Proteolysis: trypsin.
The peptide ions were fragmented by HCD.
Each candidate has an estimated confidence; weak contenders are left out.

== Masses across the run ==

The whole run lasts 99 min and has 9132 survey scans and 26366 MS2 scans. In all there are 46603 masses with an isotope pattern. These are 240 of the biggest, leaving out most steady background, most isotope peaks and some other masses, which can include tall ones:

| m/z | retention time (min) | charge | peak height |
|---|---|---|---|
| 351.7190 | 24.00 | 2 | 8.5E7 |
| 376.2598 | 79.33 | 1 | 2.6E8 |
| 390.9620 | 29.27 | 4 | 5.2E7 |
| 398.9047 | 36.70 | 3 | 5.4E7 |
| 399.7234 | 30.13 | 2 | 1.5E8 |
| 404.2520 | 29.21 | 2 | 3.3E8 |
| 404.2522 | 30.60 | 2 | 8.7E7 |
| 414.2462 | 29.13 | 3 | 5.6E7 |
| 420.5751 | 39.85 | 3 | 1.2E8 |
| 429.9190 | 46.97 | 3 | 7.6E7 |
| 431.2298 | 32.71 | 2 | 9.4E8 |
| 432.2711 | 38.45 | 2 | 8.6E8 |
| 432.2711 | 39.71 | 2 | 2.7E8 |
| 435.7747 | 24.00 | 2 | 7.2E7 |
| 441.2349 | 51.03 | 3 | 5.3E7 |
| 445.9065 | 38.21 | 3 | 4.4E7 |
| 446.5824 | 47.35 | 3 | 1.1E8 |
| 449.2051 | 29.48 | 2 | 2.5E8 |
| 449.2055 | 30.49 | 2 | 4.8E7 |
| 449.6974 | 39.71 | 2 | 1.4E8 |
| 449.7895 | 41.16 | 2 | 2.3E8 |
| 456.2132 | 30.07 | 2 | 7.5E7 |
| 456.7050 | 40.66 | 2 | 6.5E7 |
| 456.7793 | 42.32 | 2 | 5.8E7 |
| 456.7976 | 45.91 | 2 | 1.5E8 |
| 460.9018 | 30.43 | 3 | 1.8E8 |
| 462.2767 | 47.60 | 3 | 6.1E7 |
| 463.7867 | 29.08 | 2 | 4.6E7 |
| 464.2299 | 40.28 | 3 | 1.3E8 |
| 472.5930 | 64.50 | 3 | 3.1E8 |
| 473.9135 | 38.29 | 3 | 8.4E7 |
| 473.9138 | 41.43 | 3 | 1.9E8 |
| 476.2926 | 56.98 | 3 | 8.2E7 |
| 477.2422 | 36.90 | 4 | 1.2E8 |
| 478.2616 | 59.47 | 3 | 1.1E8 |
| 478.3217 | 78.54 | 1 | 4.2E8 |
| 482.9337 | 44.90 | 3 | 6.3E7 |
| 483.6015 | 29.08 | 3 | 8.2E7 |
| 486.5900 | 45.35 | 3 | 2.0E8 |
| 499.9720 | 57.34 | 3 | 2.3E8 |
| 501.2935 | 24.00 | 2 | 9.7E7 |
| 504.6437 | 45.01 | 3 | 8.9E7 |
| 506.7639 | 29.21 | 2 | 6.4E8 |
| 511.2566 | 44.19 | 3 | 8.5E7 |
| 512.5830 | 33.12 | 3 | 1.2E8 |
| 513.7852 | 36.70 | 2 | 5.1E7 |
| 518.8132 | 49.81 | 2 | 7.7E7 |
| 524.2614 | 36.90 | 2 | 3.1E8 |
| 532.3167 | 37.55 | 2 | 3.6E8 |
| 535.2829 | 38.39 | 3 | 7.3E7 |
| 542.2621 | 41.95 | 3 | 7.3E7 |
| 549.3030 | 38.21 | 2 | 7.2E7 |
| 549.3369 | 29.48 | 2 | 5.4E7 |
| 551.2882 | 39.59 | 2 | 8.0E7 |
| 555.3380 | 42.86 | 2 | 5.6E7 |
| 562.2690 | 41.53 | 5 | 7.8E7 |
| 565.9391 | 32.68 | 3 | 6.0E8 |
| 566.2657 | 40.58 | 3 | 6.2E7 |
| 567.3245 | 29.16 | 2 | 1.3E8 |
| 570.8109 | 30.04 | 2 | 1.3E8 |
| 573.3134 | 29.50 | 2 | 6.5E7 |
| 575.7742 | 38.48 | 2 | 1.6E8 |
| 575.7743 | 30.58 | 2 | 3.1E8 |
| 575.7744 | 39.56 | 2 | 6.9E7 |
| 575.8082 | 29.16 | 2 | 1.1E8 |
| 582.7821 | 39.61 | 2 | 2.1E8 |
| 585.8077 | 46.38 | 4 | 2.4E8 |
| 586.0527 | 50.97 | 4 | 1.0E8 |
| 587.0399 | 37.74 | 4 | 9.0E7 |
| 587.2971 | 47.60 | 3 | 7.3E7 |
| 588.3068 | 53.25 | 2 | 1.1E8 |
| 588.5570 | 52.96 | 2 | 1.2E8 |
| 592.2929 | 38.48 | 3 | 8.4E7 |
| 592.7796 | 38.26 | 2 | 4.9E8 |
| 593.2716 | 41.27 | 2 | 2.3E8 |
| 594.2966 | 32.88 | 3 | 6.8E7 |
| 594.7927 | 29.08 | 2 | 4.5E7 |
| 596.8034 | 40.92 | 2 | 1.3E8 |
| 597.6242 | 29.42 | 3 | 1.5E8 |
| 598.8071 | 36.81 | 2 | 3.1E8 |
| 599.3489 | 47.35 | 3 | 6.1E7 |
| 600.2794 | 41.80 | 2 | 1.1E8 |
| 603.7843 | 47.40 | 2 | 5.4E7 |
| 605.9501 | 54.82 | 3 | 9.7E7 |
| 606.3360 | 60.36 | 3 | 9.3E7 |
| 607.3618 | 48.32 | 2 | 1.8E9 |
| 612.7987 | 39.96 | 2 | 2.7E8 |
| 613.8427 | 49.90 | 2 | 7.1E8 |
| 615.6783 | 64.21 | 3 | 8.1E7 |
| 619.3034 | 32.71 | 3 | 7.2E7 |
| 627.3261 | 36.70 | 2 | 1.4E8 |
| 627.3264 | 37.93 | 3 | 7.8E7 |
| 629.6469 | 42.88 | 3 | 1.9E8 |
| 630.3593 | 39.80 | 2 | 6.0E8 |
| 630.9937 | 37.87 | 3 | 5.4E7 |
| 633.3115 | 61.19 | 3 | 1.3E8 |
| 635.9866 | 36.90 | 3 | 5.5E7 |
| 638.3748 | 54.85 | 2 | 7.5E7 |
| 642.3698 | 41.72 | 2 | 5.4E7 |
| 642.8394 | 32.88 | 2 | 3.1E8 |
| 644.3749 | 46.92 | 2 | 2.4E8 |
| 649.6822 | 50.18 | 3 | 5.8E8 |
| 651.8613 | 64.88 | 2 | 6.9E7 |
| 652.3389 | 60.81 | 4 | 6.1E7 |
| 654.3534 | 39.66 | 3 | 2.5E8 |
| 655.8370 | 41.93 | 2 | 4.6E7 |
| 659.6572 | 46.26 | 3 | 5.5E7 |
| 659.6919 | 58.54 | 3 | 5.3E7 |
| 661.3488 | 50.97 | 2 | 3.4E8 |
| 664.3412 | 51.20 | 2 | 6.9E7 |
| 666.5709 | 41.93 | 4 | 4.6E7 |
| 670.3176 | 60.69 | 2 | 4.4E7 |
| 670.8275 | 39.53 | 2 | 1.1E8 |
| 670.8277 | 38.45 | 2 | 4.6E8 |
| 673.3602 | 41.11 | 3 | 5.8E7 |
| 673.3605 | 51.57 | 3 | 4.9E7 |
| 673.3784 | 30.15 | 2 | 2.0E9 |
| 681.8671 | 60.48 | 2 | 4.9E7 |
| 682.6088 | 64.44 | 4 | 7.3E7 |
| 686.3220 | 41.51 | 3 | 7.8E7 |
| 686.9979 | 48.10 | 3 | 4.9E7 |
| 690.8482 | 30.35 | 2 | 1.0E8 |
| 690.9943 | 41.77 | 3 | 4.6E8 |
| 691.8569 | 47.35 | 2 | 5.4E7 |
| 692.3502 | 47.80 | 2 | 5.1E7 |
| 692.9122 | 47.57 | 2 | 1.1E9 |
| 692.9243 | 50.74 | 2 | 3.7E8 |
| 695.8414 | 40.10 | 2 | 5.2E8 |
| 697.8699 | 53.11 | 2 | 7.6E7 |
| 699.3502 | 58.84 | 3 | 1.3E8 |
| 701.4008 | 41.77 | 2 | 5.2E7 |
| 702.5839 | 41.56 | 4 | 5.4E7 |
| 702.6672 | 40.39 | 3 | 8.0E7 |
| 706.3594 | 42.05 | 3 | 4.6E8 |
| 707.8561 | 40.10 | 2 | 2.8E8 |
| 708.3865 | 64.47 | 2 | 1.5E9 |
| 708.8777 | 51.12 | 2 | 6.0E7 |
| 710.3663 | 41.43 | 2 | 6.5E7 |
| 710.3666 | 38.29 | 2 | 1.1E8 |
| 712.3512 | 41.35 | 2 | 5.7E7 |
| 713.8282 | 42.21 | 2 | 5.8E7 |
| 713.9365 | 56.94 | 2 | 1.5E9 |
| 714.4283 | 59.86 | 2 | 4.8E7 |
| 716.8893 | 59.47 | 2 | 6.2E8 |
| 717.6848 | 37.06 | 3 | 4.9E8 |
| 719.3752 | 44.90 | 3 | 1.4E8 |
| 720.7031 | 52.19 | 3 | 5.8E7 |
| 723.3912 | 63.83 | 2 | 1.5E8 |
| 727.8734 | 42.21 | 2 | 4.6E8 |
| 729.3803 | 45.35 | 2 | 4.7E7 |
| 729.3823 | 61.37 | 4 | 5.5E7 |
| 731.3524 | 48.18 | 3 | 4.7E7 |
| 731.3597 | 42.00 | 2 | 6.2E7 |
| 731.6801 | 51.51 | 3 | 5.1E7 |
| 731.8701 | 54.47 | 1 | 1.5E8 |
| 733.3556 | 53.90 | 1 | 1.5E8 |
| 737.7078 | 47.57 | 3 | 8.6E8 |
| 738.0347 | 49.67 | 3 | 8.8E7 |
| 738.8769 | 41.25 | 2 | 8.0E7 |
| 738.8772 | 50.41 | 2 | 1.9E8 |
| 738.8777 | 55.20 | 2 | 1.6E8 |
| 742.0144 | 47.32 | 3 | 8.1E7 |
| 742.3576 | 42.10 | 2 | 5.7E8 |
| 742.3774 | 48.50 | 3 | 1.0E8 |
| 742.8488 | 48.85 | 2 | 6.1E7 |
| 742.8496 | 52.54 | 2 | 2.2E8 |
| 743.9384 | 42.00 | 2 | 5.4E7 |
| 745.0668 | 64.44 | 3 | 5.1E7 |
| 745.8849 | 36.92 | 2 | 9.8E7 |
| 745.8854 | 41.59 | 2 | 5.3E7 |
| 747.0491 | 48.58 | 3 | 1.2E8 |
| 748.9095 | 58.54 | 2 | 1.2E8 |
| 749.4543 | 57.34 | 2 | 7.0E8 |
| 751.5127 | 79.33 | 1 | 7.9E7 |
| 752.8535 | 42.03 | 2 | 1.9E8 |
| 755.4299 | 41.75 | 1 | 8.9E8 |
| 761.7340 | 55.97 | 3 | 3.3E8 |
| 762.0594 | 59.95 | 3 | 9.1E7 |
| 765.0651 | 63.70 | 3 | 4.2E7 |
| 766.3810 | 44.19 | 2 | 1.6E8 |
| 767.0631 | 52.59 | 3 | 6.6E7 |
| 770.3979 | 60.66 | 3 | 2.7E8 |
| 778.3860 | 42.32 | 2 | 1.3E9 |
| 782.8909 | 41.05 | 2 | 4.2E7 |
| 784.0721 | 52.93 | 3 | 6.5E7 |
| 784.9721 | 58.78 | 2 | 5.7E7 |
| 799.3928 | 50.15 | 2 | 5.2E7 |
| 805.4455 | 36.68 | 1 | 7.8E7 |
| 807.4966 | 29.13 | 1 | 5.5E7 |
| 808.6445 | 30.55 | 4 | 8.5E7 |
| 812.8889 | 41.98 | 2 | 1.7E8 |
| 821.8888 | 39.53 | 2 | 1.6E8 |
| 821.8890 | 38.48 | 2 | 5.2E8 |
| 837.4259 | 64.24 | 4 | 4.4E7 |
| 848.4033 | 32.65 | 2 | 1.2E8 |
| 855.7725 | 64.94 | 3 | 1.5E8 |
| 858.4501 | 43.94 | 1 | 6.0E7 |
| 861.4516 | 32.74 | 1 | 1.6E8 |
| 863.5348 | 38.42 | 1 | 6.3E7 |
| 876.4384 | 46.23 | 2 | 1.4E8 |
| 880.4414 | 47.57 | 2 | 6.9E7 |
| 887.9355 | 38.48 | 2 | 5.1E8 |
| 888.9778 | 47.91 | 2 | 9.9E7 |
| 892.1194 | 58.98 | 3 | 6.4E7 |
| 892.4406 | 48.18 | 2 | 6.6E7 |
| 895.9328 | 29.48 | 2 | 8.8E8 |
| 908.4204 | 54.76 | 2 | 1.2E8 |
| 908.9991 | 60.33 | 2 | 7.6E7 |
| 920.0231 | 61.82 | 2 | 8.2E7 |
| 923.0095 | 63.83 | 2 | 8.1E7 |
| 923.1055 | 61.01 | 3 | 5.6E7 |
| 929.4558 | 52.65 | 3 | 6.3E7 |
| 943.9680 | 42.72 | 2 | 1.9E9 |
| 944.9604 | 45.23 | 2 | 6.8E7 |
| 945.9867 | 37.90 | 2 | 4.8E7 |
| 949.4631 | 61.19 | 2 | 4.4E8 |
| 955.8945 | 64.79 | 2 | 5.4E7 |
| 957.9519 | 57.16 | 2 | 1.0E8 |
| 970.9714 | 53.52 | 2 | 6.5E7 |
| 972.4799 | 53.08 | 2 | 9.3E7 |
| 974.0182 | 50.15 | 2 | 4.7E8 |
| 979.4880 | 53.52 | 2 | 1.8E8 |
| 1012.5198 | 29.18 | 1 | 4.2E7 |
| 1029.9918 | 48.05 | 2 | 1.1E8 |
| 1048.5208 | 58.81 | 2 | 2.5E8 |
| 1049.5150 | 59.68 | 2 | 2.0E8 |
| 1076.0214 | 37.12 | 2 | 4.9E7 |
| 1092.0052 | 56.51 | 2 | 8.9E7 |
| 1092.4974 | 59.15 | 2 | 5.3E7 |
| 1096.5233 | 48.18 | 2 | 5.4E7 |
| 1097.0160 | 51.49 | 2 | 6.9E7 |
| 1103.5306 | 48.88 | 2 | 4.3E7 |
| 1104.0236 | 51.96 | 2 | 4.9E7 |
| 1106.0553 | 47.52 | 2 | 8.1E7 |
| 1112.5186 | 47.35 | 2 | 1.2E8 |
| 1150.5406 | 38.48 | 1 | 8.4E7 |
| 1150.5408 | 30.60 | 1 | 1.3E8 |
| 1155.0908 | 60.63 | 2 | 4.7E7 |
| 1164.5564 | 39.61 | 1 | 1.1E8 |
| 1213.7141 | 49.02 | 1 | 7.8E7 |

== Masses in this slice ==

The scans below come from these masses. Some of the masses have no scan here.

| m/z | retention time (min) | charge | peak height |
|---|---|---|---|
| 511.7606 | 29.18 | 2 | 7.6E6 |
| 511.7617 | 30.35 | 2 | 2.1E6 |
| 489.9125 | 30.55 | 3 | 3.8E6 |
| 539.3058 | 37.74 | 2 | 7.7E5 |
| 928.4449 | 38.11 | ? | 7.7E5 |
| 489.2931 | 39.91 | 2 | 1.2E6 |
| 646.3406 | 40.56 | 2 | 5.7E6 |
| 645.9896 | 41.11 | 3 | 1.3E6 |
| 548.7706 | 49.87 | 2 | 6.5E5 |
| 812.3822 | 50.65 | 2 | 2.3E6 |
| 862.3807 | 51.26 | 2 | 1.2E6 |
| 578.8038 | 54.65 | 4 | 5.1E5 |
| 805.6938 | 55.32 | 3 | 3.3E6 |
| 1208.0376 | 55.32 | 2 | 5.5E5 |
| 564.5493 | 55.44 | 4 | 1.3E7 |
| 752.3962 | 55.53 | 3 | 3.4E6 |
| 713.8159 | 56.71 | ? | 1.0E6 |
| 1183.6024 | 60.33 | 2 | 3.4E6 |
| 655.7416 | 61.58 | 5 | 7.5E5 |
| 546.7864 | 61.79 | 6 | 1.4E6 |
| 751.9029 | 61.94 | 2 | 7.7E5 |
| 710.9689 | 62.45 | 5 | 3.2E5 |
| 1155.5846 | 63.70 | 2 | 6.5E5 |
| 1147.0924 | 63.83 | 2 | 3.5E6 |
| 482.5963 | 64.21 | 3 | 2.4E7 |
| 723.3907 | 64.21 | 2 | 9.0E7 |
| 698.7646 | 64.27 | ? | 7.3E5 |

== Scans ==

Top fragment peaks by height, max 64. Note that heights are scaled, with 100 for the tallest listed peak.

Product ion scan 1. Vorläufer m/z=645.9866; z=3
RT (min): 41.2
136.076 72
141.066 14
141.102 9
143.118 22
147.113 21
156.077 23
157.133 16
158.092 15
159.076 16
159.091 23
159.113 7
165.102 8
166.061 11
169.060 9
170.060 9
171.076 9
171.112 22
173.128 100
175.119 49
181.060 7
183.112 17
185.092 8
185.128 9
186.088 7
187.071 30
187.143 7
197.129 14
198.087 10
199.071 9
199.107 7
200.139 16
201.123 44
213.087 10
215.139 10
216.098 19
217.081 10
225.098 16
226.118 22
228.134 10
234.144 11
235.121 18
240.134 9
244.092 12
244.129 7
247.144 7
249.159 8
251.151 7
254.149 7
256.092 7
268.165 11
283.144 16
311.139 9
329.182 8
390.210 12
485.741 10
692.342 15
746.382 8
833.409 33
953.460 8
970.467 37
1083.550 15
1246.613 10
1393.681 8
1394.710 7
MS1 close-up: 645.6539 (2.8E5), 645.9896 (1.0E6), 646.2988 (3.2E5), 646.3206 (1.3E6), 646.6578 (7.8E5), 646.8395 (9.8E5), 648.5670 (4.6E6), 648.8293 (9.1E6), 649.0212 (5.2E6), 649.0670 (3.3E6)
Match: LGEGSVFYIHSNLESQR
Match probability: 90%
Peak identities:
136.076 immonium Y
143.118 a2
158.092 y1-NH3
171.112 b2
175.119 y1
226.118 int GSV-H2O
244.092 int GEG
244.129 int GSV
390.210 y3
485.741 y8^2
746.382 y6
833.409 y7
970.467 y8
1083.550 y9
1246.613 y10
1393.681 y11

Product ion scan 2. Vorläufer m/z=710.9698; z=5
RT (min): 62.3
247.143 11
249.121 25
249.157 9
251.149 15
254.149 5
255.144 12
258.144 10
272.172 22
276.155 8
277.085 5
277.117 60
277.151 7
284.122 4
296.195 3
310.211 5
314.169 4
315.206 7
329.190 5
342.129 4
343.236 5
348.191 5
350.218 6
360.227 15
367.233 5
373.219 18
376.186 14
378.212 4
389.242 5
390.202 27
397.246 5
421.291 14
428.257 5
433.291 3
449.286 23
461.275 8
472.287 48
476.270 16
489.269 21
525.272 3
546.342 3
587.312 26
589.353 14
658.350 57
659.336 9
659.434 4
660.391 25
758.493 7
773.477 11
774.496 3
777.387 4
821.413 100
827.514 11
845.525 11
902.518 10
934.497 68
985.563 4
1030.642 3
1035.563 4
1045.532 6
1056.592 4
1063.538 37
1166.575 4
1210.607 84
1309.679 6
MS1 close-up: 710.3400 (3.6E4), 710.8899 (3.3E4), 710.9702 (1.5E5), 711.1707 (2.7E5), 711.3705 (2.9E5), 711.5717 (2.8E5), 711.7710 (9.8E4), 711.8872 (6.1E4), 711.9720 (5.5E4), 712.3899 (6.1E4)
Match: VVLHPIVSPPSEFDHEKGDALYAM[Oxidation]ELALSLEK
Match probability: 90%
Peak identities:
258.144 y2-H2O
276.155 y2
389.242 y3
421.291 a4
449.286 b4
476.270 y4
546.342 b5
589.353 y5
660.391 y6
758.493 b7
773.477 y7
827.514 b8-H2O
845.525 b8
902.518 y8
1056.592 y10-CH4SO
Probable co-eluting peptide: IVFELYADVTPR, 2+, precursor 711.89. Ions: y2 272.172, b3 360.227, y3 373.219, y4 472.287, b4 489.269, y5 587.312, y6 658.350, y7 821.413, y8 934.497, y9 1063.538, y10 1210.607, y11 1309.679

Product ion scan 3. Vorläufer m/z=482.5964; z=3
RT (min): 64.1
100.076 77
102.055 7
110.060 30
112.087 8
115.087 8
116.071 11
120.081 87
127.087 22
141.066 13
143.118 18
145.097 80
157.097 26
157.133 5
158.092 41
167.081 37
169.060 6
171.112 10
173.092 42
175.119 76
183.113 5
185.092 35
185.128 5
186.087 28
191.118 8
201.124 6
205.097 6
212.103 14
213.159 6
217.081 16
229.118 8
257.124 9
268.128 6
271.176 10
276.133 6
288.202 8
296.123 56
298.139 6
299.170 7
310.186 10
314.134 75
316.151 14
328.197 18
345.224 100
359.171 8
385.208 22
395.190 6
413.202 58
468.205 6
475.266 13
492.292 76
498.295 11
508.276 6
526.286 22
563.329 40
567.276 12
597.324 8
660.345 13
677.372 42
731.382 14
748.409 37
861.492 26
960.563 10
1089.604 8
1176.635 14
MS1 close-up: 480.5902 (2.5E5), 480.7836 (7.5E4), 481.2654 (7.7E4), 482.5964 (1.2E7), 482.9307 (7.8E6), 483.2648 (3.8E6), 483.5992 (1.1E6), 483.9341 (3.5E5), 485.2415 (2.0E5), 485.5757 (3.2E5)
Match: ATPSEVLANAFGLR
Match probability: 99%
Peak identities:
102.055 immonium E
112.087 immonium R-NH3
120.081 immonium F
143.118 int GL-CO
145.097 a2
157.097 int PS-CO
157.133 int LA-CO
158.092 y1-NH3
167.081 int PS-H2O
171.112 int GL
173.092 b2
175.119 y1
185.092 int PS
185.128 int LA
186.087 int AN
201.124 int EV-CO
205.097 int FG
213.159 int VL
217.081 int SE
229.118 int EV
257.124 int ANA
271.176 y2-NH3
276.133 int AFG
288.202 y2
296.123 int PSE-H2O
298.139 int SEV-H2O
299.170 int LAN
314.134 int PSE
316.151 int SEV
328.197 y3-NH3
345.224 y3
413.202 int PSEV
468.205 b5-H2O
475.266 y4-NH3
492.292 y4
526.286 int PSEVL
563.329 y5
567.276 b6-H2O
597.324 int PSEVLA
660.345 y6-NH3
677.372 y6
731.382 y7-NH3
748.409 y7
861.492 y8
960.563 y9
1089.604 y10
1176.635 y11

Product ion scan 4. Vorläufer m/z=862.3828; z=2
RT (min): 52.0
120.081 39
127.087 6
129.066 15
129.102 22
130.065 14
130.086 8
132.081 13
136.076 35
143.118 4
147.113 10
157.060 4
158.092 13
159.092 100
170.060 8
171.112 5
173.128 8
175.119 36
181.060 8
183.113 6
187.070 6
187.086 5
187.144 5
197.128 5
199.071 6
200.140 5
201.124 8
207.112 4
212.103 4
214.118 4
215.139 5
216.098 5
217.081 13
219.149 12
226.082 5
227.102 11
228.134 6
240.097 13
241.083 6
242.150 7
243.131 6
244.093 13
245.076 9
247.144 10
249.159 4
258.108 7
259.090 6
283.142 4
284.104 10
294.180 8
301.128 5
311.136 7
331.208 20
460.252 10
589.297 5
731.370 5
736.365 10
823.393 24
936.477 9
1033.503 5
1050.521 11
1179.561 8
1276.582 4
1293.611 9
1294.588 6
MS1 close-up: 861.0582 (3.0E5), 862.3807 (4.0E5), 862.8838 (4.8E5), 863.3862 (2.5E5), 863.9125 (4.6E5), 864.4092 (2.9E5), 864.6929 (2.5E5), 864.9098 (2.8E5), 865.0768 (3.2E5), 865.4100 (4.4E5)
Match: DEWNENLSFEEGVR
Match probability: 99%
Peak identities:
120.081 immonium F
158.092 y1-NH3
159.092 immonium W
173.128 int LS-CO
175.119 y1
183.113 int LS-H2O
187.070 int EG
200.140 int NL-CO
201.124 int LS
216.098 int NE-CO
217.081 a2
226.082 int NE-H2O
228.134 int NL
241.083 int EE-H2O
244.093 int NE
245.076 b2
259.090 int EE
301.128 int WN
331.208 y3
460.252 y4
589.297 y5
736.365 y6
823.393 y7
936.477 y8
1033.503 y9-NH3
1050.521 y9
1179.561 y10
1276.582 y11-NH3
1293.611 y11

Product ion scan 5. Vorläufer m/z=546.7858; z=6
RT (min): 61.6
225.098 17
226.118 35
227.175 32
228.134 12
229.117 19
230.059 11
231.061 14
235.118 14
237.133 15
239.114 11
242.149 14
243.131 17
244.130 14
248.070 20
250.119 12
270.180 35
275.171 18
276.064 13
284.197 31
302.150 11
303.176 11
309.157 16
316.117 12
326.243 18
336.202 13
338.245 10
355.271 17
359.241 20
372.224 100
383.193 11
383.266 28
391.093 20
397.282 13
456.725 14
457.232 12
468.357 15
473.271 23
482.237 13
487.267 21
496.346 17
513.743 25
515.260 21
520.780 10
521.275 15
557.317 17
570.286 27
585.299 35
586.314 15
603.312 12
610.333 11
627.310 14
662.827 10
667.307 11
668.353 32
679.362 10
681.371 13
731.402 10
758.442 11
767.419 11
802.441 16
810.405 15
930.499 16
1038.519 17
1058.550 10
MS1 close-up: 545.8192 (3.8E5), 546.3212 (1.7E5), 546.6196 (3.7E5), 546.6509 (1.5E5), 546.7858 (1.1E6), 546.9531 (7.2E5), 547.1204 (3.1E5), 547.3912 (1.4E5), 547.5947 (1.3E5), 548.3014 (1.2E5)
Match: VLLLGLSC[Carbamidomethyl]DDLESHKEWIKDIEAHTPGAK isolated at M+1
Match probability: 90%
Peak identities:
226.118 int PGA
228.134 y5-H2O^2
275.171 y3
284.197 int LLG
326.243 b3
372.224 y4
391.093 int C[Carbamidomethyl]DD
397.282 int LLLG
468.357 a5
473.271 y5
482.237 int ESHK
496.346 b5
610.333 y6
681.371 y7
810.405 y8
930.499 y16^2
1038.519 y10

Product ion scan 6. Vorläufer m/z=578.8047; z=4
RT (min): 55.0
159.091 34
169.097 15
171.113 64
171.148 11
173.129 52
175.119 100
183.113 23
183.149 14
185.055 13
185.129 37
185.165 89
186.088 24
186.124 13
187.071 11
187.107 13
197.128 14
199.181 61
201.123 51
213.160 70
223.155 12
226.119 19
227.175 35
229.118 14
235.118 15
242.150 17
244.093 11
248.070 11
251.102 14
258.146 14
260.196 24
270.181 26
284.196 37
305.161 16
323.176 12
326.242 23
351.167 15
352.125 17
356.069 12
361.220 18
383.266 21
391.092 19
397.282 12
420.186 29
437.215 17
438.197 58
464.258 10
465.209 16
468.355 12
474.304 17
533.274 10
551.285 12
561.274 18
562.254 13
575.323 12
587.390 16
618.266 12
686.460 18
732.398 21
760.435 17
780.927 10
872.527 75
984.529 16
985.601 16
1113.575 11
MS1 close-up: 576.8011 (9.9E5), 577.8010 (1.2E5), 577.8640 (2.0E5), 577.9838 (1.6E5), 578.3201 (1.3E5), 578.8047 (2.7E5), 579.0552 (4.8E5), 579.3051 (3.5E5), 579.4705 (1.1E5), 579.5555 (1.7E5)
Match: VLLLGLSC[Carbamidomethyl]DDLESHK[Carbamidomethyl]EWIK
Match probability: 35%
Peak identities:
159.091 immonium W
185.165 a2
213.160 b2
260.196 y2
326.242 b3
575.323 y4
760.435 y5
984.529 y7
1113.575 y8

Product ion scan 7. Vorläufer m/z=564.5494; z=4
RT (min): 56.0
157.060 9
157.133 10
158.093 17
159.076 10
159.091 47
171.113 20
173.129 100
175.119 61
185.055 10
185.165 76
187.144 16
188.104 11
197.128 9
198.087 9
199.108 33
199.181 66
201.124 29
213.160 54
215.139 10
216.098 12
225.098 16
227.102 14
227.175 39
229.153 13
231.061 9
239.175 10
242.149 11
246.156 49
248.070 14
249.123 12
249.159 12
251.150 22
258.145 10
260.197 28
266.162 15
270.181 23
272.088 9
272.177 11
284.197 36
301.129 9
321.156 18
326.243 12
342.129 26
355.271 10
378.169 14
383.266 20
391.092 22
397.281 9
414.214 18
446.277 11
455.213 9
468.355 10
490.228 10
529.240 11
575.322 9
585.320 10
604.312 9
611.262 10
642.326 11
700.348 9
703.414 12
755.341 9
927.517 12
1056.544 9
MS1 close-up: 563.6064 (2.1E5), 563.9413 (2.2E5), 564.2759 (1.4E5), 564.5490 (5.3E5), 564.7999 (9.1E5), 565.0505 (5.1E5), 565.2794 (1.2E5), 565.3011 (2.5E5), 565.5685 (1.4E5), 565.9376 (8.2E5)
Match: VLLLGLSC[Carbamidomethyl]DDLESHKEWIK
Match probability: 99%
Peak identities:
159.091 immonium W
185.165 a2
213.160 b2
258.145 int GLS
260.197 y2
284.197 int LLG
326.243 b3
391.092 int C[Carbamidomethyl]DD
397.281 int LLLG
446.277 y3
575.322 y4
585.320 y9^2
700.348 y11^2
703.414 y5
1056.544 y8

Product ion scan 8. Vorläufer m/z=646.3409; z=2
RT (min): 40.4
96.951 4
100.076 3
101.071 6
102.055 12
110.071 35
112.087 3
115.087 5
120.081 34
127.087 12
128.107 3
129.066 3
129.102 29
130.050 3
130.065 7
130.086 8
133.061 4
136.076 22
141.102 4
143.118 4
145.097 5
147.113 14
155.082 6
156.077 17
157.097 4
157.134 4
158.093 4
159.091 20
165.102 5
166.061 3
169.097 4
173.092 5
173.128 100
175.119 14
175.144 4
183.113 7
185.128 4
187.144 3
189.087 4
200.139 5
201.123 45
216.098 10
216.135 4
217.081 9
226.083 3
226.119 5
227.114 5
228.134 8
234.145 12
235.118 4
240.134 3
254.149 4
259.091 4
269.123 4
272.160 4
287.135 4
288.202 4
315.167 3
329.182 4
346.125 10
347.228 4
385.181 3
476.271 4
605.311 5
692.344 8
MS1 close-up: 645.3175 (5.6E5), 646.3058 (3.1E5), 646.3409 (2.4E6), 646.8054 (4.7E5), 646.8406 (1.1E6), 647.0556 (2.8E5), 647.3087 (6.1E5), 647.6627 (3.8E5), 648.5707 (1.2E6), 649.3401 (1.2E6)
Match: SLATNLSEELSK
Match probability: 99%
Peak identities:
102.055 immonium E
129.102 y1-H2O
130.086 y1-NH3
147.113 y1
173.128 a2
183.113 b2-H2O
201.123 b2
216.135 y2-H2O
234.145 y2
254.149 b3-H2O
269.123 int ATN-H2O
272.160 b3
287.135 int ATN
315.167 int NLS
329.182 int TNL
346.125 int SEE
347.228 y3
476.271 y4
605.311 y5
692.344 y6

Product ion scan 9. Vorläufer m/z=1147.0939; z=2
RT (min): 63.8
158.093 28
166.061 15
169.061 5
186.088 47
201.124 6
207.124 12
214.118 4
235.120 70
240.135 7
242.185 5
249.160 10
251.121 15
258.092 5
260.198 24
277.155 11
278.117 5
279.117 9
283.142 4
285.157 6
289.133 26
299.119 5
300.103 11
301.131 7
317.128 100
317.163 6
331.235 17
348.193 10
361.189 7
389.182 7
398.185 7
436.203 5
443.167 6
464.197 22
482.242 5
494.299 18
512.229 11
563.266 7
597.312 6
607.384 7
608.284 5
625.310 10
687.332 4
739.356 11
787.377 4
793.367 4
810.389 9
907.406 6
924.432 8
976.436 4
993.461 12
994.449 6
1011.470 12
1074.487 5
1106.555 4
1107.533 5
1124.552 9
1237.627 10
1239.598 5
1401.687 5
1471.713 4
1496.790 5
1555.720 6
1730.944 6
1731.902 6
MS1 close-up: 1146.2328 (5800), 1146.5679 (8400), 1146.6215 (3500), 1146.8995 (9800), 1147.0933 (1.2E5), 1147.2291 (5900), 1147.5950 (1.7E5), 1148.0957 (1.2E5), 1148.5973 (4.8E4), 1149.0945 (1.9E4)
Match: NAMFVPHYNLNANSIIYALK
Match probability: 50%
Other possibilities: NAMFVPHYNLNANSILYALK - 50%
Peak identities for the first candidate:
158.093 a2
169.061 b2-NH3
186.088 b2
201.124 int SI
207.124 int PH-CO
235.120 int PH
242.185 y2-H2O
249.160 int IY-CO
251.121 int MF-CO
260.198 y2
277.155 int IY
278.117 int YN
279.117 int MF
289.133 a3
299.119 b3-H2O
300.103 b3-NH3
301.131 int HY
317.128 b3
331.235 y3
348.193 int IYA
398.185 int PHY
436.203 a4
464.197 b4
494.299 y4
512.229 int PHYN
563.266 b5
607.384 y5
625.310 int PHYNL
739.356 int PHYNLN
1074.487 b9
1555.720 b14-H2O
1730.944 y15

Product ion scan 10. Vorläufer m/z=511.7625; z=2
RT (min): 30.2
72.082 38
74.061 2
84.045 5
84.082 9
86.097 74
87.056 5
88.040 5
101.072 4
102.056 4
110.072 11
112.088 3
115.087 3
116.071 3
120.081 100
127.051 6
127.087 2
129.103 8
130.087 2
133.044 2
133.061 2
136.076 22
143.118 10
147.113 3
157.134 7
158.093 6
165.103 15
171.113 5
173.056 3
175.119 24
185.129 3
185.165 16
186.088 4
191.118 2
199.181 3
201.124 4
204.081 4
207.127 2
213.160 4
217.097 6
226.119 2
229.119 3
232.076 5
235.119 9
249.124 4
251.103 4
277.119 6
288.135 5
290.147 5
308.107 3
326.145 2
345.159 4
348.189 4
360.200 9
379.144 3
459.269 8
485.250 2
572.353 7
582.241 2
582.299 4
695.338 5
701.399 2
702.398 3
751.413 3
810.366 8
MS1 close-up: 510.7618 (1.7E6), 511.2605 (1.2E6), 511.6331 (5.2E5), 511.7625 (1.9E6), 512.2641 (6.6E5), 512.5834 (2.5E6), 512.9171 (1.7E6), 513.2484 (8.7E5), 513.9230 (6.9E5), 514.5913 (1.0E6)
Match: VLDIYEDR
Match probability: 98%
Peak identities:
72.082 immonium V
84.045 immonium E-H2O
86.097 immonium L/I
88.040 immonium D
102.056 immonium E
112.088 immonium R-NH3
136.076 immonium Y
158.093 y1-NH3
175.119 y1
185.165 a2
213.160 b2
290.147 y2
695.338 y5
810.366 y6
Probable co-eluting peptide: FC[Carbamidomethyl]ALIDYAPHSNK, 3+, precursor 512.58. Ions: y1 147.113, b2 308.107, y3 348.189, b3 379.144, y4 485.250, y5 582.299

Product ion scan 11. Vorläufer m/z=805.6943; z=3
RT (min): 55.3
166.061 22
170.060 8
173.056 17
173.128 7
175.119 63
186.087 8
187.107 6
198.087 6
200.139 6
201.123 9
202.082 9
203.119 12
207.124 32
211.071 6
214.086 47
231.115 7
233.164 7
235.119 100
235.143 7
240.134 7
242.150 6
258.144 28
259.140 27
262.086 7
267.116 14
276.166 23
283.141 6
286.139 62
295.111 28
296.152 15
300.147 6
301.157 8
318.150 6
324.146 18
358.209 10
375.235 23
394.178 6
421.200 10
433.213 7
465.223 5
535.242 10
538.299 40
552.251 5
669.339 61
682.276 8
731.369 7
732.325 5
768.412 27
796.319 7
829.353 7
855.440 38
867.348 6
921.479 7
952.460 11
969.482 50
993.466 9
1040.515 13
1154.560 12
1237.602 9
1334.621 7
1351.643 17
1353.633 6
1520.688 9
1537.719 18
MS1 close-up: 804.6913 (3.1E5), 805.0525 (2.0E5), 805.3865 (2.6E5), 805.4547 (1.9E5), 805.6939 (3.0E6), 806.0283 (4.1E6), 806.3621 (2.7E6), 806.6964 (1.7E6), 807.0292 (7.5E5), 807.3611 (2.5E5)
Match: DGIFM[Oxidation]PHWNM[Oxidation]NANSVMYVTR
Match probability: 95%
Peak identities:
173.056 b2
173.128 int VT-CO
175.119 y1
186.087 int NA
187.107 int SV
201.123 int VT
202.082 int NS
207.124 int PH-CO
231.115 int VM
235.119 int PH
258.144 a3
259.140 y2-NH3
262.086 int NM[Oxidation]
267.116 int FM[Oxidation]-CO
276.166 y2
286.139 b3
295.111 int FM[Oxidation]
296.152 int HW-CO
318.150 int SVM
324.146 int HW
358.209 y3-NH3
375.235 y3
394.178 int VMY
421.200 int PHW
433.213 b4
535.242 int PHWN
538.299 y4
669.339 y5
682.276 int PHWNM[Oxidation]
768.412 y6
796.319 int PHWNM[Oxidation]N
855.440 y7
952.460 y8-NH3
969.482 y8
1040.515 y9
1154.560 y10
1237.602 y11-CH4SO
1351.643 y12-CH4SO
1537.719 y13-CH4SO

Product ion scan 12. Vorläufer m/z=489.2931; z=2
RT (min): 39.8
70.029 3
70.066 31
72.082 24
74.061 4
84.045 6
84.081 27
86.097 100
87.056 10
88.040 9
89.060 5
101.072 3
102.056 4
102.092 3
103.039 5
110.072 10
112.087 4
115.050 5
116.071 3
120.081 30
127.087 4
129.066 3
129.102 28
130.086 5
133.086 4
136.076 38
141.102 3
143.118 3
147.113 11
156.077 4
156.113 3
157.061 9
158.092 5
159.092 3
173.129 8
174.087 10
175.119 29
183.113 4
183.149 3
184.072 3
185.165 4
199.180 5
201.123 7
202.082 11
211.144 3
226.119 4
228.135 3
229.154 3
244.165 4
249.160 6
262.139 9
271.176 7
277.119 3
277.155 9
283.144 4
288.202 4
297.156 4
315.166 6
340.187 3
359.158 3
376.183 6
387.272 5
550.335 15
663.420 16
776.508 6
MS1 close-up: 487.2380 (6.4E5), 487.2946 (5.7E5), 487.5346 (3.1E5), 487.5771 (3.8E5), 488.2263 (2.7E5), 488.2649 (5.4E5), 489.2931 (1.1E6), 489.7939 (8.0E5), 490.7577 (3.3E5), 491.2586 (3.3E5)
Match: NSLLYVIR
Match probability: 99%
Peak identities:
72.082 immonium V
86.097 immonium L/I
87.056 a1
112.087 immonium R-NH3
136.076 immonium Y
158.092 y1-NH3
173.129 int SL-CO
174.087 a2
175.119 y1
183.113 int SL-H2O
184.072 b2-H2O
201.123 int SL
202.082 b2
249.160 int LY-CO
271.176 y2-NH3
277.155 int LY
288.202 y2
297.156 b3-H2O
315.166 b3
387.272 y3
550.335 y4
663.420 y5
776.508 y6

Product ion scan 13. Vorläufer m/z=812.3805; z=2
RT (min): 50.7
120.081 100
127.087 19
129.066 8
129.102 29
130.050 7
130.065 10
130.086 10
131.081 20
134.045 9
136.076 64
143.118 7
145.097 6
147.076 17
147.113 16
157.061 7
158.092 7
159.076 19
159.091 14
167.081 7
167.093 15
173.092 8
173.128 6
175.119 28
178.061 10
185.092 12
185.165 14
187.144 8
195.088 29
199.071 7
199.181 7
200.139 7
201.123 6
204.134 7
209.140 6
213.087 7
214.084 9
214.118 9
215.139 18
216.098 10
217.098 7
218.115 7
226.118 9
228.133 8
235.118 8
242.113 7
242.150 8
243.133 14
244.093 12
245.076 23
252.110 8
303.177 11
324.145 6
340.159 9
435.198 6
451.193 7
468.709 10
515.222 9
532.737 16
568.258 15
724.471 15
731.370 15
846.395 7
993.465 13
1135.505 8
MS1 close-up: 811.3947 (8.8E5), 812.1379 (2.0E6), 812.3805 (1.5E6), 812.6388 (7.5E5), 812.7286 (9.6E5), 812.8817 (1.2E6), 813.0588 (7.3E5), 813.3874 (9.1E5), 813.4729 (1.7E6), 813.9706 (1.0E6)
Match: GHGVWHFDQALLED
Match probability: 90%
Peak identities:
120.081 immonium F
134.045 y1
159.091 immonium W
167.093 a2
195.088 b2
245.076 y2-H2O
252.110 b3
468.709 b8^2
532.737 b9^2
568.258 b10^2
1135.505 b10

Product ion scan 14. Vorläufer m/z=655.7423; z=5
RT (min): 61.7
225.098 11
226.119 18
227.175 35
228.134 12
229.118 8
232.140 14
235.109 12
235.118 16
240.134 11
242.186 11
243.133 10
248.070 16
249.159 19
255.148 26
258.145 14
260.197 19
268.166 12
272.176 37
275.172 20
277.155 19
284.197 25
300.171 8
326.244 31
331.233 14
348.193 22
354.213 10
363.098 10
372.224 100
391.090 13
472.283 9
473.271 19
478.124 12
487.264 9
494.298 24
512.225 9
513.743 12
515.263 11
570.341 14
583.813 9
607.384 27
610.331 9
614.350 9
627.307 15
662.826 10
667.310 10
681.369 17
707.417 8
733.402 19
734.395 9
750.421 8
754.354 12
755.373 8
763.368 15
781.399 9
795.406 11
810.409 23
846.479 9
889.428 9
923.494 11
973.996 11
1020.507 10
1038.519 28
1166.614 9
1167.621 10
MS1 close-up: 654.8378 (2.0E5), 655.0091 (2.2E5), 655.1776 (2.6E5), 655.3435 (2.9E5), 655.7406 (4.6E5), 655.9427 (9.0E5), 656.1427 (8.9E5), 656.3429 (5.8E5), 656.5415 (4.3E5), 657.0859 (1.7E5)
Match: VLLLGLSC[Carbamidomethyl]DDLESHKEWIKDIEAHTPGAK
Match probability: 90%
Peak identities:
226.119 int PGA
228.134 y5-H2O^2
258.145 y3-NH3
275.172 y3
284.197 int LLG
326.244 b3
354.213 y4-H2O
363.098 int SC[Carbamidomethyl]D
372.224 y4
391.090 int C[Carbamidomethyl]DD
473.271 y5
478.124 int SC[Carbamidomethyl]DD
583.813 y11^2
610.331 y6
681.369 y7
733.402 y13^2
810.409 y8
889.428 y23^3
923.494 y9
973.996 y17^2
1020.507 y10-H2O
1038.519 y10
1166.614 y11
1167.621 y11+i

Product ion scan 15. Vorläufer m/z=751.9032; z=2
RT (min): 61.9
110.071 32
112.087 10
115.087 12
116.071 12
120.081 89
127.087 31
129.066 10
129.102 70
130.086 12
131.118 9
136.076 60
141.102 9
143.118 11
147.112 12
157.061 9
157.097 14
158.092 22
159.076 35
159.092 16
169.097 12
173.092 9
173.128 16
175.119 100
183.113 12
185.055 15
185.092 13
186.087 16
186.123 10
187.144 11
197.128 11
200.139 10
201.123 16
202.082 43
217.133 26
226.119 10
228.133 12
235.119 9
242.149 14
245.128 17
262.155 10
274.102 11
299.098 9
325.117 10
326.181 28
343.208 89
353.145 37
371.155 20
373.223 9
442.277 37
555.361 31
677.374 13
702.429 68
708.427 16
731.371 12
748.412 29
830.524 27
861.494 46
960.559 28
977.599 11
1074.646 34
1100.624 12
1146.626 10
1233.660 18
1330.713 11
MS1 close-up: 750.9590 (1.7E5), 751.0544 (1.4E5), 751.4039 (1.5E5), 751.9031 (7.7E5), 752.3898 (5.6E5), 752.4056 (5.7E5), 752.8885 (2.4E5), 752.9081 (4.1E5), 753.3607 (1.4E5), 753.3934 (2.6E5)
Compared with scan 3, the neutral mass is about 57.02 Da heavier. Recurring here: that scan's b2, y1, y6, y7, y8 and y9. Shifted by that mass: scan 3's y10 to 1146.626, y11 to 1233.660.
Match: ATPSE[Carbamidomethyl]VLANAFGLR
Match probability: 90%
Peak identities:
112.087 immonium R-NH3
120.081 immonium F
158.092 y1-NH3
173.092 b2
175.119 y1
242.149 a3
353.145 int PSE[Carbamidomethyl]-H2O
371.155 int PSE[Carbamidomethyl]
677.374 y6
748.412 y7
861.494 y8
960.559 y9
1146.626 y10
1233.660 y11
1330.713 y12

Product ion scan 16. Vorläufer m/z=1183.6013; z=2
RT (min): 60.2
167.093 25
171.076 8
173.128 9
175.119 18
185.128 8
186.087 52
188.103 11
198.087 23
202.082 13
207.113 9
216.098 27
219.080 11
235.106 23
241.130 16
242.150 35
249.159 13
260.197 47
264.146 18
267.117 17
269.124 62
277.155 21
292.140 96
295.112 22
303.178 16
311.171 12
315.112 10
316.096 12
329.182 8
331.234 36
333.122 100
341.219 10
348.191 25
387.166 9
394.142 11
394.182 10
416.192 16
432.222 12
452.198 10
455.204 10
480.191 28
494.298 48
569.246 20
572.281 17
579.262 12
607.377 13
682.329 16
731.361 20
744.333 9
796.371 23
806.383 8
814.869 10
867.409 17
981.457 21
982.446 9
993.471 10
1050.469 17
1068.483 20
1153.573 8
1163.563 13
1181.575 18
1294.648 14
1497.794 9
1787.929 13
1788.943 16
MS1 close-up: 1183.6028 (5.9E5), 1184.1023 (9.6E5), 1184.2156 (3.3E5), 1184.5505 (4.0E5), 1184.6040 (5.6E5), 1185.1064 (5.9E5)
Match: NAM[Oxidation]FVPH[Carbamidomethyl]YNLNANSIIYALK
Match probability: 15%
Other possibilities: NAM[Oxidation]FVPH[Carbamidomethyl]YNLNANSILYALK - 15%
Peak identities for the first candidate:
186.087 b2
260.197 y2
269.124 b3-CH4SO
315.112 b3-H2O
316.096 b3-NH3
331.234 y3
333.122 b3
348.191 int IYA
394.182 int M[Oxidation]FV
416.192 b4-CH4SO
452.198 a4
455.204 int PH[Carbamidomethyl]Y
480.191 b4
494.298 y4
569.246 int PH[Carbamidomethyl]YN
579.262 b5
607.377 y5
682.329 int PH[Carbamidomethyl]YNL
796.371 int PH[Carbamidomethyl]YNLN
814.869 b14-H2O^2
1787.929 y15
1788.943 y15+i

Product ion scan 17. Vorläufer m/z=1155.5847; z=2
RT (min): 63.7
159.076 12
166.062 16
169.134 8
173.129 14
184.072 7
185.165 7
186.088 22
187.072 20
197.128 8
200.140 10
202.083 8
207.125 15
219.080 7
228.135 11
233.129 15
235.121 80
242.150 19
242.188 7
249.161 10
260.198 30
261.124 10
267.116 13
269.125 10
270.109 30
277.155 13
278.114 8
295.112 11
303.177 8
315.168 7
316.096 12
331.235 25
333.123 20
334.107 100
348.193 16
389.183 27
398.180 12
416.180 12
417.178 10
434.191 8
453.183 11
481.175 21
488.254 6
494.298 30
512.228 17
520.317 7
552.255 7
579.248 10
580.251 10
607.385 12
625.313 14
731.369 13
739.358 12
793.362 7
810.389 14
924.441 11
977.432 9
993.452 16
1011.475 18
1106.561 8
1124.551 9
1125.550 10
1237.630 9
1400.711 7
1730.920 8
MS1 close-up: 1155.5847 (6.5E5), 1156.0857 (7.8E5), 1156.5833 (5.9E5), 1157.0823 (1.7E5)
Match: N[Deamidated]AM[Oxidation]FVPHYNLNANSIIYALK
Match probability: 45%
Other possibilities: N[Deamidated]AM[Oxidation]FVPHYNLNANSILYALK - 45%
Peak identities for the first candidate:
159.076 a2
187.072 b2
242.188 y2-H2O
260.198 y2
270.109 b3-CH4SO
315.168 int NSI
316.096 b3-H2O
331.235 y3
334.107 b3
348.193 int IYA
398.180 int PHY
417.178 b4-CH4SO
453.183 a4
481.175 b4
494.298 y4
512.228 int PHYN
580.251 b5
607.385 y5
625.313 int PHYNL
739.358 int PHYNLN
977.432 b8
1730.920 y15

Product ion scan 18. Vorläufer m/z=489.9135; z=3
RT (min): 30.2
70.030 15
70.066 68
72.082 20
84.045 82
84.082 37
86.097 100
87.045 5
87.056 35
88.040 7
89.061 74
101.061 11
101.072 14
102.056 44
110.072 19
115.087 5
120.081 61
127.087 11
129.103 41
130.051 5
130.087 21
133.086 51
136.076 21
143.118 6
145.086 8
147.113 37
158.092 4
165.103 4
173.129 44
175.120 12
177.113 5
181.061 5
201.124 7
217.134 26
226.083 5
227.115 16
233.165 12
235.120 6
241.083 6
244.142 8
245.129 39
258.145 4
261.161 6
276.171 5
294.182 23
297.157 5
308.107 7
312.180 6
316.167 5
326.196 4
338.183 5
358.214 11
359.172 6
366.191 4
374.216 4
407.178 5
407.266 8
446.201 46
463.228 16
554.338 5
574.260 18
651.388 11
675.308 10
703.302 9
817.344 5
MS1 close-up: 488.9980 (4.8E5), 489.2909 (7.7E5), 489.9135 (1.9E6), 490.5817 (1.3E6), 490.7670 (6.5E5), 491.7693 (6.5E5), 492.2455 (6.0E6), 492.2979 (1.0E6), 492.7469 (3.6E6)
Match: SRSDQENPFIFK
Match probability: 99%
Peak identities:
70.066 immonium P
84.045 immonium E-H2O
84.082 immonium K-NH3
86.097 immonium L/I
87.056 immonium N
88.040 immonium D
101.072 immonium Q
102.056 immonium E
120.081 immonium F
129.103 y1-H2O
130.087 y1-NH3
147.113 y1
227.115 b2-NH3
244.142 b2
276.171 y2-H2O
294.182 y2
326.196 y5^2
358.214 int PFI
359.172 int NPF
407.266 y3
446.201 b4
554.338 y4
574.260 b5
651.388 y5
675.308 a6
703.302 b6
817.344 b7

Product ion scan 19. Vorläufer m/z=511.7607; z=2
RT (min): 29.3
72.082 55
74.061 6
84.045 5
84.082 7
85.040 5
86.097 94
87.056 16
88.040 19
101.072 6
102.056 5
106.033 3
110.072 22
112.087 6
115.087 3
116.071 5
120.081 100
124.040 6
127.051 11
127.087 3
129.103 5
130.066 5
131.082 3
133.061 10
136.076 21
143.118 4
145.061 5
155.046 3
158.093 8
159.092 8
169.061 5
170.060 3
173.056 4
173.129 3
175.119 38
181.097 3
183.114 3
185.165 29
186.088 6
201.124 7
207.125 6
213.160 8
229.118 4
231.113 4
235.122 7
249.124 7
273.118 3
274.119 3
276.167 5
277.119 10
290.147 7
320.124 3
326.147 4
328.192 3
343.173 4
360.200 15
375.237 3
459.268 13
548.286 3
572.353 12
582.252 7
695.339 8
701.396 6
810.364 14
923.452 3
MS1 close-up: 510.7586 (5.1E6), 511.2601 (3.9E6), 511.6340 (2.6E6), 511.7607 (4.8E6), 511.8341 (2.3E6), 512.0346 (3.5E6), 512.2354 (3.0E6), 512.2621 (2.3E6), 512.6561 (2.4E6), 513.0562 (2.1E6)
Same precursor as scan 10. The peaks in common include scan 10's b2, y1, y2, y5 and y6.
Match: VLDIYEDR
Match probability: 99%
Peak identities:
72.082 immonium V
84.045 immonium E-H2O
86.097 immonium L/I
88.040 immonium D
102.056 immonium E
112.087 immonium R-NH3
136.076 immonium Y
158.093 y1-NH3
175.119 y1
185.165 a2
201.124 int LD-CO
213.160 b2
229.118 int LD
273.118 y2-NH3
290.147 y2
582.252 y4
695.339 y5
810.364 y6
923.452 y7
Probable co-eluting peptide: GDFELVGQR, 2+, precursor 510.76. Ions: b2 173.056, b3 320.124, y3 360.200, y4 459.268, y5 572.353, y6 701.396

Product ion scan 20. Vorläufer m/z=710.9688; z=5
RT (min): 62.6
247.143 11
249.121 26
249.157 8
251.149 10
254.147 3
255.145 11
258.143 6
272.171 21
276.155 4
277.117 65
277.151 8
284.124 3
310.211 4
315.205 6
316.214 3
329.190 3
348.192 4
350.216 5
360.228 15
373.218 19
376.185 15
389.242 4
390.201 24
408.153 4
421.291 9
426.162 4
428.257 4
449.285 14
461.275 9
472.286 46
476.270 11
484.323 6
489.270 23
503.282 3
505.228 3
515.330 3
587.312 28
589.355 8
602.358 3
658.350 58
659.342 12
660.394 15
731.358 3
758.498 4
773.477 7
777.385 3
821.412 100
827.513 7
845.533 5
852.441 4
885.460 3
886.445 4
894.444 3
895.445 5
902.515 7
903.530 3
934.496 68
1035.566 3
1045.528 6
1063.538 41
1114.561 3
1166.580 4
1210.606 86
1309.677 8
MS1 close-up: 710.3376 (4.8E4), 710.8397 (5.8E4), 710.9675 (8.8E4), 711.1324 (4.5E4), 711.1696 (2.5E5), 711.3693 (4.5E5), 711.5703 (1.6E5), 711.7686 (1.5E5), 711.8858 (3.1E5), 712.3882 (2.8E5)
Same precursor as scan 2 and at about the same time. Recurring here: scan 2's b8, y2, y3, y4, y5, y6, y7 and y8.
Match: VVLHPIVSPPSEFDHEKGDALYAM[Oxidation]ELALSLEK
Match probability: 90%
Peak identities:
258.143 y2-H2O
276.155 y2
389.242 y3
421.291 a4
449.285 b4
476.270 y4
589.355 y5
660.394 y6
758.498 b7
773.477 y7
827.513 b8-H2O
845.533 b8
902.515 y8
Probable co-eluting peptide: IVFELYADVTPR, 2+, precursor 711.89. Ions: y2 272.171, b3 360.228, y3 373.218, y4 472.286, b4 489.270, y5 587.312, b5 602.358, y6 658.350, y7 821.412, y8 934.496, y9 1063.538, y10 1210.606, y11 1309.677

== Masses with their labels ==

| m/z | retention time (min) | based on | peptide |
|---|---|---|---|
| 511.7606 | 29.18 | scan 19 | VLDIYEDR |
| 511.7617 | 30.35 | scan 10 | VLDIYEDR |
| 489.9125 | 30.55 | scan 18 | SRSDQENPFIFK |
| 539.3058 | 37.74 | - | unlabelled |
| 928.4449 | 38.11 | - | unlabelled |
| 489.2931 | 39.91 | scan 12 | NSLLYVIR |
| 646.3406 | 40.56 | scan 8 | SLATNLSEELSK |
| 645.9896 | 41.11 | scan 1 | LGEGSVFYIHSNLESQR |
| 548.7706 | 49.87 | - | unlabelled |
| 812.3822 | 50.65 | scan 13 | GHGVWHFDQALLED |
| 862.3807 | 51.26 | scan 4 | DEWNENLSFEEGVR |
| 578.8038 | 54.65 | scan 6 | VLLLGLSC[Carbamidomethyl]DDLESHK[Carbamidomethyl]EWIK (only a guess) |
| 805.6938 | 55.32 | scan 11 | DGIFM[Oxidation]PHWNM[Oxidation]NANSVMYVTR |
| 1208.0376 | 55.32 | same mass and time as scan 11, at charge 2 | DGIFM[Oxidation]PHWNM[Oxidation]NANSVMYVTR |
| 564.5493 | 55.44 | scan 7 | VLLLGLSC[Carbamidomethyl]DDLESHKEWIK |
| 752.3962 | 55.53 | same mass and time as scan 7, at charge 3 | VLLLGLSC[Carbamidomethyl]DDLESHKEWIK |
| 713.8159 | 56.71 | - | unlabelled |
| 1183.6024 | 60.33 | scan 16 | NAM[Oxidation]FVPH[Carbamidomethyl]YNLNANSIIYALK (only a guess) |
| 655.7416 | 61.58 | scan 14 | VLLLGLSC[Carbamidomethyl]DDLESHKEWIKDIEAHTPGAK |
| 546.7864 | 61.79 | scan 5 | VLLLGLSC[Carbamidomethyl]DDLESHKEWIKDIEAHTPGAK isolated at M+1 |
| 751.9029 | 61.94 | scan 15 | ATPSE[Carbamidomethyl]VLANAFGLR |
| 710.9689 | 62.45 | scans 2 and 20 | VVLHPIVSPPSEFDHEKGDALYAM[Oxidation]ELALSLEK |
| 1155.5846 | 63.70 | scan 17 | N[Deamidated]AM[Oxidation]FVPHYNLNANSIIYALK (I or L uncertain) |
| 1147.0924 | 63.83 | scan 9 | NAMFVPHYNLNANSIIYALK (I or L uncertain) |
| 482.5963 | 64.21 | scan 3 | ATPSEVLANAFGLR |
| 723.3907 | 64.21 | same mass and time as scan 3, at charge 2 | ATPSEVLANAFGLR |
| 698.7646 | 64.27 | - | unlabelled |